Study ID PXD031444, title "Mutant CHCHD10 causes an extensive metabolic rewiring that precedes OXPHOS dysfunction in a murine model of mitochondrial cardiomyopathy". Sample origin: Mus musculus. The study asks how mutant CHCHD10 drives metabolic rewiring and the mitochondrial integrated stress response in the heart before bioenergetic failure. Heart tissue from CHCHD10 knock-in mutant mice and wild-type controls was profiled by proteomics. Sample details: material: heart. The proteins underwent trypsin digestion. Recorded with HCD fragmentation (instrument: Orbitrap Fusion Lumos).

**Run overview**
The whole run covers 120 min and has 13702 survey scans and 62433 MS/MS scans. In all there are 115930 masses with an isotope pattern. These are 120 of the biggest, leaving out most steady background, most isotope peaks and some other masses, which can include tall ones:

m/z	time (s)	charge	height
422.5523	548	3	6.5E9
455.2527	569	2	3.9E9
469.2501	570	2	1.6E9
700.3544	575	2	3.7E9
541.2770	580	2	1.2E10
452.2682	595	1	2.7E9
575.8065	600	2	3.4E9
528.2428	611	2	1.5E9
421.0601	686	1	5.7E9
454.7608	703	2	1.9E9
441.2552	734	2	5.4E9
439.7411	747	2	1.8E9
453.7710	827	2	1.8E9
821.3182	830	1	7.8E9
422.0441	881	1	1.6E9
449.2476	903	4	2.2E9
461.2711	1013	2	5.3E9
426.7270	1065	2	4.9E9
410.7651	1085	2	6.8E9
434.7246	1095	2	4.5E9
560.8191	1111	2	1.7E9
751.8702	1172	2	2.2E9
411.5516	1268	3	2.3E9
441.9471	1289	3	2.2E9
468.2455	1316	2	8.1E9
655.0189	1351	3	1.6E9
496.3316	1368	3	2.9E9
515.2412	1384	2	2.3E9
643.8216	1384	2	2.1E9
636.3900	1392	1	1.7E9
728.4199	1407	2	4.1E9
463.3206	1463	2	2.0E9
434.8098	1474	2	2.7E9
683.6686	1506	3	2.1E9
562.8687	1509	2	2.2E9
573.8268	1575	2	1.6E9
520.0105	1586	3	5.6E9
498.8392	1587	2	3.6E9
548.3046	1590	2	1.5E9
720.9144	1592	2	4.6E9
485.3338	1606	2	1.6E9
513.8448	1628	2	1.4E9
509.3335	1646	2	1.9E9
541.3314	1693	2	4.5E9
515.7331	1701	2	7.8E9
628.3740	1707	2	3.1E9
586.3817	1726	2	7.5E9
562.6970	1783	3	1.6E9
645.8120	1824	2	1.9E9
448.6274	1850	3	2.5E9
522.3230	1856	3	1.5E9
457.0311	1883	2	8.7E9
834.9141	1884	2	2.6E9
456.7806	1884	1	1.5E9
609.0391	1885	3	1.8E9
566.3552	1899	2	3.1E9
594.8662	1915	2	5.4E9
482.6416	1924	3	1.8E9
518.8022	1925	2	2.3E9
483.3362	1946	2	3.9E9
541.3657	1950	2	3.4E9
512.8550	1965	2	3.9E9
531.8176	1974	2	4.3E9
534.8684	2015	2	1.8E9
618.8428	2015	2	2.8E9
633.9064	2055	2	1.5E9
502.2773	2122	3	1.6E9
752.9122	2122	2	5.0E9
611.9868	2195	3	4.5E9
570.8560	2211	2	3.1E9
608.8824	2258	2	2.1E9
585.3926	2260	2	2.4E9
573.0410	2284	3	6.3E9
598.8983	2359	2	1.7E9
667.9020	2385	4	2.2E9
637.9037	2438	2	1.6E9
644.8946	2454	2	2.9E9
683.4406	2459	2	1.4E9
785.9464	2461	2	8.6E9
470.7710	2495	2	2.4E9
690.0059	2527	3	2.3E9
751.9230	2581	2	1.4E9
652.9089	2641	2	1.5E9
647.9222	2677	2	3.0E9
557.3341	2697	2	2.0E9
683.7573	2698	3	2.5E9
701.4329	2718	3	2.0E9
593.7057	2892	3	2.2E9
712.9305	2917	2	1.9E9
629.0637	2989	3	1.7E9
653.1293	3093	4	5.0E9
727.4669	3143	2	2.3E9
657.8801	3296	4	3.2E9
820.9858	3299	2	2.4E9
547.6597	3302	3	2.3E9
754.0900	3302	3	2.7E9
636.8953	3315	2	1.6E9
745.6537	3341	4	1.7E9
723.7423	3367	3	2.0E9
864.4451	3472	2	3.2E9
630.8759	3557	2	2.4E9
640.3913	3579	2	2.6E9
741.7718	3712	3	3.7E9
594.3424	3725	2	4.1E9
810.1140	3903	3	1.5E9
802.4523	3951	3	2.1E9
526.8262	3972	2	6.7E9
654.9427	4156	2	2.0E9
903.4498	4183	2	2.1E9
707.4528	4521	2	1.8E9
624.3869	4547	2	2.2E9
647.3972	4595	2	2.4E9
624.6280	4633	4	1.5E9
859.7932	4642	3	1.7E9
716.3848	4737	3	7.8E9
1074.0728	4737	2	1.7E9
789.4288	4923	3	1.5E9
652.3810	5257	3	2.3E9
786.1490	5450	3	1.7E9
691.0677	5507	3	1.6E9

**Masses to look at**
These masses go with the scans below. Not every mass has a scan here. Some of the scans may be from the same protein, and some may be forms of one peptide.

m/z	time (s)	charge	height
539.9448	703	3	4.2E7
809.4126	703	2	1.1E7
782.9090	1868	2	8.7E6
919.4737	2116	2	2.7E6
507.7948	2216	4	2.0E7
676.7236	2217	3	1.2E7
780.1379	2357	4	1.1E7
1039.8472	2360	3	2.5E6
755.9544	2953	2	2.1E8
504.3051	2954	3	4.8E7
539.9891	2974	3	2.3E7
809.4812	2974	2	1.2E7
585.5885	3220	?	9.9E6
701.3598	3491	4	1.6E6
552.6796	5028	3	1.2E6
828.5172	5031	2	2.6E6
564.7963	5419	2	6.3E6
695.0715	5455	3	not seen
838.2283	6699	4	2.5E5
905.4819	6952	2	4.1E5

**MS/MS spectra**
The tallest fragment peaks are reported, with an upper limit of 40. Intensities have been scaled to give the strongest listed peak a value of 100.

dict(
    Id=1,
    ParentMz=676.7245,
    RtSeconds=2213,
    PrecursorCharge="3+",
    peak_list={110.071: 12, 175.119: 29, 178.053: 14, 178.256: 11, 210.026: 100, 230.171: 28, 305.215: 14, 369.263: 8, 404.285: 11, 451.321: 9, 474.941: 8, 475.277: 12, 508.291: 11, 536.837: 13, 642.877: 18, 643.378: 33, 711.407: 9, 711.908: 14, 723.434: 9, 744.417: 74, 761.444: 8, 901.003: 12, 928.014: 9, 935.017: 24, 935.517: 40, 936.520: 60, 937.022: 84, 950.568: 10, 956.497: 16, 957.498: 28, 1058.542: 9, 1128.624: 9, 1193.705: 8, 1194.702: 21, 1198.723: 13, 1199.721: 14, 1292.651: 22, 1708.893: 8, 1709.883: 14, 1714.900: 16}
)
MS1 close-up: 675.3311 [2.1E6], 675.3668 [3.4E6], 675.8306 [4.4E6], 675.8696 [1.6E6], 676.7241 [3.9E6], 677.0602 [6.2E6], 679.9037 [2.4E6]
Match: (tmtpro)-K(tmtpro)SFTPDHVVYAR
Confidence in the match: confident
Lower-ranked matches: n/a
Assignments: 110.071 immonium H; 175.119 y1; 305.215 tag ion; 369.263 b1++; 508.291 y4; 536.837 b4++; 642.877 b6++; 711.407 b7++; 711.908 b7++ isotope; 744.417 y6; 956.497 y8

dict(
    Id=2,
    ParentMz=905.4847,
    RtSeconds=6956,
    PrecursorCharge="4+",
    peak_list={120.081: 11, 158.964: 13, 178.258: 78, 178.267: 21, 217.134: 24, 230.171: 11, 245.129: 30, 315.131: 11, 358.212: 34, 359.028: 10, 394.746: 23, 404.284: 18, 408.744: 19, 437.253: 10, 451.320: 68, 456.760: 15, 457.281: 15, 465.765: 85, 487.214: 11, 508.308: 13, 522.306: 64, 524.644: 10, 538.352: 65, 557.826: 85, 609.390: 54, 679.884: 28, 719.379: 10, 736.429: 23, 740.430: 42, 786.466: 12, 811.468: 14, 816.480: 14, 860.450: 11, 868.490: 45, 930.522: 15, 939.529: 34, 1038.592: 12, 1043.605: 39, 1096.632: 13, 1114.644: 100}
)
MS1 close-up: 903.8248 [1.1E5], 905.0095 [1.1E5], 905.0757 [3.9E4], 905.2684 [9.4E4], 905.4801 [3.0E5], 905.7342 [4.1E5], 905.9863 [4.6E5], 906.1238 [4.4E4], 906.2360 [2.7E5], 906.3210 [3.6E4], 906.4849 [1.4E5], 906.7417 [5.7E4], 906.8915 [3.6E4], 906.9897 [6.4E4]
Match: unknown

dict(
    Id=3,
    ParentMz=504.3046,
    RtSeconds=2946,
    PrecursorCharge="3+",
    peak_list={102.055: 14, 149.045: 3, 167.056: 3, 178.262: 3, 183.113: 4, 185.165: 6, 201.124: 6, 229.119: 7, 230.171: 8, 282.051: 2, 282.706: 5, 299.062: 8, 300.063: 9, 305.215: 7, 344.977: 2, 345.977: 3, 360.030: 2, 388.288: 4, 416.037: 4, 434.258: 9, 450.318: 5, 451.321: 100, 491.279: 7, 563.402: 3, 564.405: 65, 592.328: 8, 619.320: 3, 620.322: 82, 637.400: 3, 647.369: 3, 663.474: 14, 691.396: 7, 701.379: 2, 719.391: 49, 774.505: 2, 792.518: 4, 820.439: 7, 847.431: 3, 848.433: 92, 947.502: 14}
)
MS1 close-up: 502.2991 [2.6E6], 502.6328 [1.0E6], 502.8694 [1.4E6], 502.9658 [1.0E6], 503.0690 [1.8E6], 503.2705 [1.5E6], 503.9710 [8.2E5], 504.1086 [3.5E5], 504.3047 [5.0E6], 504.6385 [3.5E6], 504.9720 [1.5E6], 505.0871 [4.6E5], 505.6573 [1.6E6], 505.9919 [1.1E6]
Match: (tmtpro)-EGEVEVLK(tmtpro)
Confidence in the match: confident
Lower-ranked matches: n/a
Assignments: 102.055 immonium E; 201.124 int(EV-CO); 229.119 int(EV); 282.706 y2++; 305.215 tag ion; 434.258 b1; 451.321 y1; 491.279 b2; 564.405 y2; 592.328 a3; 620.322 b3; 663.474 y3; 691.396 a4; 701.379 b4-H2O; 719.391 b4; 774.505 y4-H2O; 792.518 y4; 820.439 a5; 848.433 b5; 947.502 b6

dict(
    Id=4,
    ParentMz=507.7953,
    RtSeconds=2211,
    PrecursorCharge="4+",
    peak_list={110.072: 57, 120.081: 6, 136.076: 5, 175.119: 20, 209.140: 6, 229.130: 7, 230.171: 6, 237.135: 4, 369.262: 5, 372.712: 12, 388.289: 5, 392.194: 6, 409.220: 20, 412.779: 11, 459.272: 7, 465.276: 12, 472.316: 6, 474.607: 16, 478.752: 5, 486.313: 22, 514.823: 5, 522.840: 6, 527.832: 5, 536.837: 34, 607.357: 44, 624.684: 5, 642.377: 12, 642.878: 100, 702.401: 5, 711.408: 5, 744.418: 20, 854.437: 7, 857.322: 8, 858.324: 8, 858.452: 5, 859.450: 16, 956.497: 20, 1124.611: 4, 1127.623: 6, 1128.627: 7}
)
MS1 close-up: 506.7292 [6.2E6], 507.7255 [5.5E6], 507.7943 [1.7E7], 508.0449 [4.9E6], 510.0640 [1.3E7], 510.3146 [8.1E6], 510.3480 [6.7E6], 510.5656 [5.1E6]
Same neutral mass as scan 1, in a different charge state and at about the same time. Recurring here: scan 1's b1++, b4++, b6++, b7++, y1, y6 and y8.
Match: (tmtpro)-K(tmtpro)SFTPDHVVYAR
Confidence in the match: confident
Lower-ranked matches: n/a
Assignments: 110.072 immonium H; 120.081 immonium F; 136.076 immonium Y; 175.119 y1; 209.140 int(HV-CO); 229.130 y2-NH3; 237.135 int(HV); 369.262 b1++; 372.712 y6++; 392.194 y3-NH3; 409.220 y3; 412.779 b2++; 474.607 b7+++; 478.752 y8++; 486.313 b3++; 527.832 b4-H2O++; 536.837 b4++; 607.357 y5; 642.878 b6++; 702.401 b7-H2O++; 711.408 b7++; 744.418 y6; 859.450 y7; 956.497 y8

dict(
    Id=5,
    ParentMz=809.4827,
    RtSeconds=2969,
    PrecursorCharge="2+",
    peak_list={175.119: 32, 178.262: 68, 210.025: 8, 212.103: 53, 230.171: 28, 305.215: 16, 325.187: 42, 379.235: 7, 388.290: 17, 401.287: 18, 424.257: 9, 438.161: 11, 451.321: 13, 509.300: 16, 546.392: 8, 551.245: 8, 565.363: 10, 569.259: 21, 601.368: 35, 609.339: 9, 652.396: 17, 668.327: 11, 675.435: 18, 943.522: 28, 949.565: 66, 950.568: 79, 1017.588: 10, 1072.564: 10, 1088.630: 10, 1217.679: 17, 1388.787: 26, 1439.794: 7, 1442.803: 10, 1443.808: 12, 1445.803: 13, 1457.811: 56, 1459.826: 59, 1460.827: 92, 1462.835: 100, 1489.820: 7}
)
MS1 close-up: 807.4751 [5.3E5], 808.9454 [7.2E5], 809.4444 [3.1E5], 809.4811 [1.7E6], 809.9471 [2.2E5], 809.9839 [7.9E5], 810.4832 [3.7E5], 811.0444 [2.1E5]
Match: K(tmtpro)LEVNEAELLR
Confidence in the match: possible
Lower-ranked matches: (tmtpro)-KLEVNEAELLR, unlikely
Too few site-determining ions to place the modification firmly.
Assignments, assuming the first: 175.119 y1; 305.215 tag ion; 401.287 y3; 509.300 b6++; 546.392 b2; 601.368 y5; 609.339 b8++; 675.435 b3; 943.522 y8; 1017.588 b6; 1072.564 y9; 1088.630 b7; 1217.679 b8

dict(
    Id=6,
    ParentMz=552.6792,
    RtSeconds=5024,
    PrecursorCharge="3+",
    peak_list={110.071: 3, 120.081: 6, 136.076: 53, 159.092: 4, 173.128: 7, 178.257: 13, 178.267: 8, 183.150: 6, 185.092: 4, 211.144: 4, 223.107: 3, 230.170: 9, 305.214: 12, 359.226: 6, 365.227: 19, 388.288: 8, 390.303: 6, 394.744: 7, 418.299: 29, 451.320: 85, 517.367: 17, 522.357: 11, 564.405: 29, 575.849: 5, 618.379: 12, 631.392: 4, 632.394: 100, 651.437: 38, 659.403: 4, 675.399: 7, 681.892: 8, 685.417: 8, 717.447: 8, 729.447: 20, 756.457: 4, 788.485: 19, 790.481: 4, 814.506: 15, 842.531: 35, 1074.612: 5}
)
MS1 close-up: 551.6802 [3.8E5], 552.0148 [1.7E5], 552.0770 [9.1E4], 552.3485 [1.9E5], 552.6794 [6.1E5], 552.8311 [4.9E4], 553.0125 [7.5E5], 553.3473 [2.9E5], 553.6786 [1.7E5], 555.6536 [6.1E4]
Match: (tmtpro)-LVDPLYSIK(tmtpro)
Confidence in the match: confident
Lower-ranked matches: n/a
Assignments: 136.076 immonium Y; 183.150 int(PL-CO); 211.144 int(PL); 305.214 tag ion; 390.303 a1; 418.299 b1; 451.320 y1; 517.367 b2; 564.405 y2; 632.394 b3; 651.437 y3; 729.447 b4; 814.506 y4; 842.531 b5; 1074.612 b7-H2O
Probable co-eluting peptide: (tmtpro)-LAEVALAYAK(tmtpro) (3+), giving 522.357 y2; 618.379 b3; 685.417 y3; 717.447 b4; 756.457 y4; 788.485 b5

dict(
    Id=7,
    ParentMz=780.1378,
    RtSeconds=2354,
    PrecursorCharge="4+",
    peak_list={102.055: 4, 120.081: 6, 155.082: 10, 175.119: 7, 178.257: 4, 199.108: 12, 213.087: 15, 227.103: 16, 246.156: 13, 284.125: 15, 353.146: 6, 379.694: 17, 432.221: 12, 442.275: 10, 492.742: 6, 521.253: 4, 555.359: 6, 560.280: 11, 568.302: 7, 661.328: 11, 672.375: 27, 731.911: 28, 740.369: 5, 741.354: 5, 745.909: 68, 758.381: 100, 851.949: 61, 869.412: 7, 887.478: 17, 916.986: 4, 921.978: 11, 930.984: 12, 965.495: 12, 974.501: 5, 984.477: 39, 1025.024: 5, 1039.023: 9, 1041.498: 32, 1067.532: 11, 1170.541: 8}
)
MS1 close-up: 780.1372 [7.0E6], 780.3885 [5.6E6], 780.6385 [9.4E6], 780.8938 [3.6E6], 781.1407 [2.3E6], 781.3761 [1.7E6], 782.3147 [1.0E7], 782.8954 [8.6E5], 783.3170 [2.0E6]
Match: (tmtpro)-HIVERPYSGFPDASSEGPEPTQGEAR
Confidence in the match: confident
Lower-ranked matches: n/a
Assignments: 102.055 immonium E; 120.081 immonium F; 155.082 int(GP); 175.119 y1; 199.108 int(PT); 213.087 int(PD); 227.103 int(PE); 246.156 y2; 284.125 int(PDA); 379.694 y7++; 432.221 y4; 442.275 b1; 492.742 y9++; 521.253 y10++; 555.359 b2; 560.280 y5; 568.302 b12+++; 661.328 y6; 672.375 b9++; 740.369 y7-H2O; 741.354 y7-NH3; 745.909 b10++; 758.381 y7; 851.949 b12++; 869.412 y8-H2O; 921.978 b14-H2O++; 930.984 b14++; 965.495 b15-H2O++; 974.501 b15++; 984.477 y9; 1039.023 b16++; 1041.498 y10; 1067.532 b17++; 1170.541 y11

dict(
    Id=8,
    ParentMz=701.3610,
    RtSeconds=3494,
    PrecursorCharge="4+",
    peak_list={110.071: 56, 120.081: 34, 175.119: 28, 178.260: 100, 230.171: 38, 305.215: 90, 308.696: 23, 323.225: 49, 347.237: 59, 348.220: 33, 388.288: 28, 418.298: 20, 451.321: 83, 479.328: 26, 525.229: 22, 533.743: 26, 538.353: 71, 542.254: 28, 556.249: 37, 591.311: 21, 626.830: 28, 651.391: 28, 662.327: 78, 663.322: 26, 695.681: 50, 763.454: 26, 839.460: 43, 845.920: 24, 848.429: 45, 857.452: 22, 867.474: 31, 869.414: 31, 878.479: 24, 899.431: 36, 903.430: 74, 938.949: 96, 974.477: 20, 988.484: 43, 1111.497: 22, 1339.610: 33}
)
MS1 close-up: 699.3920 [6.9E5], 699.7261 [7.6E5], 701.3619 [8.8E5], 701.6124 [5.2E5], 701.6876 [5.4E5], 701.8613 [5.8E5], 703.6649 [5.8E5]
Match: (tmtpro)-VTGEADVEFATHEDAVAAM(ox)SK(tmtpro)
Confidence in the match: likely
Lower-ranked matches: n/a
Assignments: 110.071 immonium H; 120.081 immonium F; 305.215 tag ion; 451.321 y1; 538.353 y2; 845.920 b13++; 903.430 b14++; 938.949 b15++; 988.484 b16++

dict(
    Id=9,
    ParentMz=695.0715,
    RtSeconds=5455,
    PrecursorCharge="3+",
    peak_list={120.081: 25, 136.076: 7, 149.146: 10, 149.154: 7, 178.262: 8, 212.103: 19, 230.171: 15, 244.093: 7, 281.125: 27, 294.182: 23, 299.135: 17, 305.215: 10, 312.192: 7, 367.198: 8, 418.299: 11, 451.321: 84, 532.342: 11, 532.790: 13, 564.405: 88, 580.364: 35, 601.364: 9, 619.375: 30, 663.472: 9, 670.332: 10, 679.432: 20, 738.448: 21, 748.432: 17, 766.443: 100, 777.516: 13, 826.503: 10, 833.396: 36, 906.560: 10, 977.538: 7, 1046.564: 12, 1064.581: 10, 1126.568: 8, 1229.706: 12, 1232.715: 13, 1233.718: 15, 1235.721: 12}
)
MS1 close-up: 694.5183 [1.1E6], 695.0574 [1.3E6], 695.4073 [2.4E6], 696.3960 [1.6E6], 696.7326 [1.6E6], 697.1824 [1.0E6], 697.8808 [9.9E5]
Match: (tmtpro)-LNSFPNSIENVLK(tmtpro)
Confidence in the match: confident
Lower-ranked matches: n/a
Assignments: 120.081 immonium F; 212.103 int(PN); 244.093 int(EN); 281.125 int(PNS-H2O); 299.135 int(PNS); 305.215 tag ion; 418.299 b1; 451.321 y1; 532.342 b2; 564.405 y2; 601.364 b3-H2O; 619.375 b3; 663.472 y3; 738.448 a4; 748.432 b4-H2O; 766.443 b4; 777.516 y4; 906.560 y5; 977.538 b6; 1046.564 b7-H2O; 1064.581 b7

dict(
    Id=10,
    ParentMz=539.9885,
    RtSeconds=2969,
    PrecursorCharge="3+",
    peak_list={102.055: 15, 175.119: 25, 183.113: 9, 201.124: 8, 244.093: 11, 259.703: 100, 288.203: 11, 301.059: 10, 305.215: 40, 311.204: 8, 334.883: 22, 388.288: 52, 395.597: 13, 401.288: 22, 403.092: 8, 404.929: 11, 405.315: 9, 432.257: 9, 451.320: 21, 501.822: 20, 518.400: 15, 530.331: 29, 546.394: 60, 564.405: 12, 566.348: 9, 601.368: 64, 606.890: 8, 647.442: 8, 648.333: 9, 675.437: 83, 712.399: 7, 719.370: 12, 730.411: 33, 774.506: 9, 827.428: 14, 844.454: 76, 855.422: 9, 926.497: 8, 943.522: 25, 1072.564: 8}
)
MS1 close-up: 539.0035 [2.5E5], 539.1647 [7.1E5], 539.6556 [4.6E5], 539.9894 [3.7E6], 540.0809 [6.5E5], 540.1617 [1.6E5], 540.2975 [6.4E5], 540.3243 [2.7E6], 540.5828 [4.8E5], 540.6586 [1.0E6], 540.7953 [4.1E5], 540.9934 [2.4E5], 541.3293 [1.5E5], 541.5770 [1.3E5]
Match: K(tmtpro)LEVNEAELLR
Confidence in the match: probable
Lower-ranked matches: n/a
Assignments: 102.055 immonium E; 175.119 y1; 244.093 int(NE); 288.203 y2; 305.215 tag ion; 401.288 y3; 405.315 a1; 518.400 a2; 530.331 y4; 546.394 b2; 601.368 y5; 647.442 a3; 675.437 b3; 712.399 y6-H2O; 730.411 y6; 774.506 b4; 827.428 y7-NH3; 844.454 y7; 926.497 y8-NH3; 943.522 y8; 1072.564 y9

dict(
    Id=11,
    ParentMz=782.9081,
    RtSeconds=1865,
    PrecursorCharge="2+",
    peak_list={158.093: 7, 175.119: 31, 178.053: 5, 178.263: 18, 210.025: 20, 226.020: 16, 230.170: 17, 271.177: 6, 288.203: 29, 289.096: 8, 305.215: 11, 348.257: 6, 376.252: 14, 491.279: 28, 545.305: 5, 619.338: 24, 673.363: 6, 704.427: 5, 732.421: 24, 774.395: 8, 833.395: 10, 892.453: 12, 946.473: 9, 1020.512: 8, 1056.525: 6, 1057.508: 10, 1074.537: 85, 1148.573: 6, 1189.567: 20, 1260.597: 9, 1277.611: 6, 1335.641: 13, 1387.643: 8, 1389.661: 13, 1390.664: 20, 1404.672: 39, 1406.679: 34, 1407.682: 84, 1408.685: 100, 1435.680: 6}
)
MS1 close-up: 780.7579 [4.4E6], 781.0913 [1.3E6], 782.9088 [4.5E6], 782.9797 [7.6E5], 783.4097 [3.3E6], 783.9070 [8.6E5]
Match: (tmtpro)-ADQLC(cam)QQELR
Confidence in the match: confident
Lower-ranked matches: n/a
Assignments: 158.093 y1-NH3; 175.119 y1; 271.177 y2-NH3; 288.203 y2; 289.096 int(C(cam)Q); 305.215 tag ion; 348.257 a1; 376.252 b1; 491.279 b2; 545.305 y4; 619.338 b3; 673.363 y5; 704.427 a4; 732.421 b4; 774.395 parent-NH3++; 833.395 y6; 892.453 b5; 946.473 y7; 1020.512 b6; 1056.525 y8-H2O; 1057.508 y8-NH3; 1074.537 y8; 1148.573 b7; 1189.567 y9; 1260.597 b8-NH3; 1277.611 b8

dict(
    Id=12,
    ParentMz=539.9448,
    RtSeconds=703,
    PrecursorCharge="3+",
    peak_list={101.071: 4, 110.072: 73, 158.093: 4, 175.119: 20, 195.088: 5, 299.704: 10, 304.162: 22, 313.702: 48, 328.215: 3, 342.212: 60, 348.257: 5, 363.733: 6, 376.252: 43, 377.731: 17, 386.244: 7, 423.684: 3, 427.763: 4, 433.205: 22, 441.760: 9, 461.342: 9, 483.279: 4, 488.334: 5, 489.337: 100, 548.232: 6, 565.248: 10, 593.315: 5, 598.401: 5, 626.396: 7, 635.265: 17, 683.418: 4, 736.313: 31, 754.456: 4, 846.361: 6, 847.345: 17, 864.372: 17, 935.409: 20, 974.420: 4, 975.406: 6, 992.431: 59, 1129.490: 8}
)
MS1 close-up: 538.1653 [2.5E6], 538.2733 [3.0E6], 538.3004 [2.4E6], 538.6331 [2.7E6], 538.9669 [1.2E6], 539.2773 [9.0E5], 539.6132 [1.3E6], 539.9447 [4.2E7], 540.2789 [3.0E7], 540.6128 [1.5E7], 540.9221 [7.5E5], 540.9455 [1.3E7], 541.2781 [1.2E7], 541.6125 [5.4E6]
Match: (tmtpro)-ALHGAQTSDEER
Confidence in the match: confident
Lower-ranked matches: n/a
Assignments: 101.071 immonium Q; 110.072 immonium H; 158.093 y1-NH3; 175.119 y1; 195.088 int(HG); 304.162 y2; 313.702 b3++; 342.212 b4++; 348.257 a1; 376.252 b1; 377.731 b5++; 423.684 y7-H2O++; 433.205 y3; 441.760 b6++; 461.342 a2; 483.279 b7-H2O++; 489.337 b2; 548.232 y4; 565.248 y10++; 593.315 b9++; 598.401 a3; 626.396 b3; 635.265 y5; 683.418 b4; 736.313 y6; 754.456 b5; 846.361 y7-H2O; 847.345 y7-NH3; 864.372 y7; 935.409 y8; 974.420 y9-H2O; 975.406 y9-NH3; 992.431 y9; 1129.490 y10

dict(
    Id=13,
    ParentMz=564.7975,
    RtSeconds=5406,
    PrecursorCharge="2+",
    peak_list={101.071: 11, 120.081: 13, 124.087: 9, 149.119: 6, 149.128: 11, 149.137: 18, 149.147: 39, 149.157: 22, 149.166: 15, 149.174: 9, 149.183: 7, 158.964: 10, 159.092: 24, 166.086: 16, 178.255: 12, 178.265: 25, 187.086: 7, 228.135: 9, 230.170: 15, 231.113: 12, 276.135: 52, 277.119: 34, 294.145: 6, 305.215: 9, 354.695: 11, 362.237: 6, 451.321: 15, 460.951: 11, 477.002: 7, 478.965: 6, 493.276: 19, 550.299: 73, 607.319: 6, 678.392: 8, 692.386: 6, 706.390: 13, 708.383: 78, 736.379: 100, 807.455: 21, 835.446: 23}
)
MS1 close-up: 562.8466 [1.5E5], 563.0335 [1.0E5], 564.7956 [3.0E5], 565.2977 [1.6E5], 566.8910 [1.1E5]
Match: (tmtpro)-GMGWVQF
Confidence in the match: confident
Lower-ranked matches: n/a
Assignments: 101.071 immonium Q; 120.081 immonium F; 159.092 immonium W; 166.086 y1; 276.135 y2-H2O; 277.119 y2-NH3; 294.145 y2; 305.215 tag ion; 362.237 b1; 493.276 b2; 550.299 b3; 708.383 a4; 736.379 b4; 807.455 a5; 835.446 b5

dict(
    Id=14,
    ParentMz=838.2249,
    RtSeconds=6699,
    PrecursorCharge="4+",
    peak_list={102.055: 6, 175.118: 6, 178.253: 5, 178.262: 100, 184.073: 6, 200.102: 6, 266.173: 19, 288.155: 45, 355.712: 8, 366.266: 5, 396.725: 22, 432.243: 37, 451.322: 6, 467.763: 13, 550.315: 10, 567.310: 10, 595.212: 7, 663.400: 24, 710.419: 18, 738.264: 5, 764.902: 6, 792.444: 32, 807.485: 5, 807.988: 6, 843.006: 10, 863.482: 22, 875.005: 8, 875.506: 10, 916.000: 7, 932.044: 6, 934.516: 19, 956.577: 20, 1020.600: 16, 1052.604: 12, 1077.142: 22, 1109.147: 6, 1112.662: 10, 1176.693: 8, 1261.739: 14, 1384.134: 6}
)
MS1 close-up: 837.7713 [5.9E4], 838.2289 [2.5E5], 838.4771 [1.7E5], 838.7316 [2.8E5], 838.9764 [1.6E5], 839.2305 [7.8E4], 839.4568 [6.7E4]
Match: (tmtpro)-TGSLEAAQALQNLALM(ox)RPELVIPPVLER
Confidence in the match: probable
Lower-ranked matches: n/a
Assignments: 102.055 immonium E; 175.118 y1; 355.712 y6++; 550.315 b3; 663.400 b4; 710.419 y6; 792.444 b5; 843.006 y15-CH4SO++; 863.482 b6; 875.005 y15++; 875.506 y15++ isotope; 934.516 b7; 1020.600 y18-CH4SO++; 1052.604 y18++; 1077.142 y19-CH4SO++; 1109.147 y19++; 1261.739 y11

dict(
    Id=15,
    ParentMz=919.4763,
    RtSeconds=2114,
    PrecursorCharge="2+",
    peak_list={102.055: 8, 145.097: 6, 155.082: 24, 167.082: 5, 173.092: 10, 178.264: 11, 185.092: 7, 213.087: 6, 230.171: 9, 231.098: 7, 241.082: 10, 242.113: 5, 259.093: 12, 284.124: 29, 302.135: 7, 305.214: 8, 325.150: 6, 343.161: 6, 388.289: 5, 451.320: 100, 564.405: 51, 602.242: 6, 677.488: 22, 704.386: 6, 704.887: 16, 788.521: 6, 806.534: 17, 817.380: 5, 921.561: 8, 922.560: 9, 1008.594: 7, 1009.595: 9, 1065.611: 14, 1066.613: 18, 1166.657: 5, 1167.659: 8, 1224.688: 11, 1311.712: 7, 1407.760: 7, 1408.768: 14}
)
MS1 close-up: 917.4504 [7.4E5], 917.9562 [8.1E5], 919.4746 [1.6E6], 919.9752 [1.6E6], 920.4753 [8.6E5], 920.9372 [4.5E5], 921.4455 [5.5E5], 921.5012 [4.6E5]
Match: ATEEPSGTGSDELIK(tmtpro)
Confidence in the match: confident
Lower-ranked matches: n/a
Assignments: 102.055 immonium E; 145.097 a2; 155.082 b2-H2O; 167.082 int(PS-H2O); 173.092 b2; 185.092 int(PS); 213.087 int(TE-H2O); 231.098 int(TE); 241.082 int(EE-H2O); 242.113 int(PSG); 259.093 int(EE); 284.124 b3-H2O; 302.135 b3; 305.214 tag ion; 343.161 int(PSGT); 451.320 y1; 564.405 y2; 677.488 y3; 704.386 y11++; 788.521 y4-H2O; 806.534 y4; 921.561 y5; 922.560 y5 isotope; 1008.594 y6; 1009.595 y6 isotope; 1065.611 y7; 1066.613 y7 isotope; 1166.657 y8; 1407.760 y11

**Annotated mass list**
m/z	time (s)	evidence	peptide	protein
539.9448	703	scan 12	(tmtpro)-ALHGAQTSDEER	Slirp
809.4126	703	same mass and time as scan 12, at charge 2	(tmtpro)-ALHGAQTSDEER	Slirp
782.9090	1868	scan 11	(tmtpro)-ADQLC(cam)QQELR	Prph
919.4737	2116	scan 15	ATEEPSGTGSDELIK(tmtpro)	Cavin1
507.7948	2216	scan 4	(tmtpro)-K(tmtpro)SFTPDHVVYAR	Cavin1
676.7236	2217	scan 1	(tmtpro)-K(tmtpro)SFTPDHVVYAR	Cavin1
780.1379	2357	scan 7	(tmtpro)-HIVERPYSGFPDASSEGPEPTQGEAR	Cavin1
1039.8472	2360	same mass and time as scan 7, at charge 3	(tmtpro)-HIVERPYSGFPDASSEGPEPTQGEAR	Cavin1
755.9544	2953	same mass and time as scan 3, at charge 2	(tmtpro)-EGEVEVLK(tmtpro)	Cavin1
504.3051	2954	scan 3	(tmtpro)-EGEVEVLK(tmtpro)	Cavin1
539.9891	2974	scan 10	K(tmtpro)LEVNEAELLR	Cavin1
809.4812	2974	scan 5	K(tmtpro)LEVNEAELLR (uncertain)	Cavin1, if the peptide is right
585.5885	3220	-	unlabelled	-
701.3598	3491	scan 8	(tmtpro)-VTGEADVEFATHEDAVAAM(ox)SK(tmtpro) (uncertain)	Hnrnph1, if the peptide is right
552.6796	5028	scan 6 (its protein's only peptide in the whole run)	(tmtpro)-LVDPLYSIK(tmtpro)	Gnpda1 (rests on one peptide)
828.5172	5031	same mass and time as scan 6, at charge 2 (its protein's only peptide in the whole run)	(tmtpro)-LVDPLYSIK(tmtpro)	Gnpda1 (rests on one peptide)
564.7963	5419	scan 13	(tmtpro)-GMGWVQF	Slirp
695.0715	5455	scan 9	(tmtpro)-LNSFPNSIENVLK(tmtpro)	Psme4
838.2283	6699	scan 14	(tmtpro)-TGSLEAAQALQNLALM(ox)RPELVIPPVLER	Psme4
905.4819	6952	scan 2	unlabelled	-

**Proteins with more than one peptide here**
- Scans 1, 3, 4, 7, 10 and 15: 5 peptides of Caveolae-associated protein 1 (Cavin1, O54724). These scans cover residues 7-47, 139-149, 301-312 and 332-339 of its 392 residues. Scan 5 may belong here too.
- Scans 9 and 14: 2 peptides of Proteasome activator complex subunit 4 (Psme4, Q5SSW2). These scans cover residues 162-174 and 412-439 of its 1843 residues.
- Scans 12 and 13: 2 peptides of SRA stem-loop-interacting RNA-binding protein, mitochondrial (Slirp, Q9D8T7). These scans cover residues 61-67 and 98-109 of its 112 residues.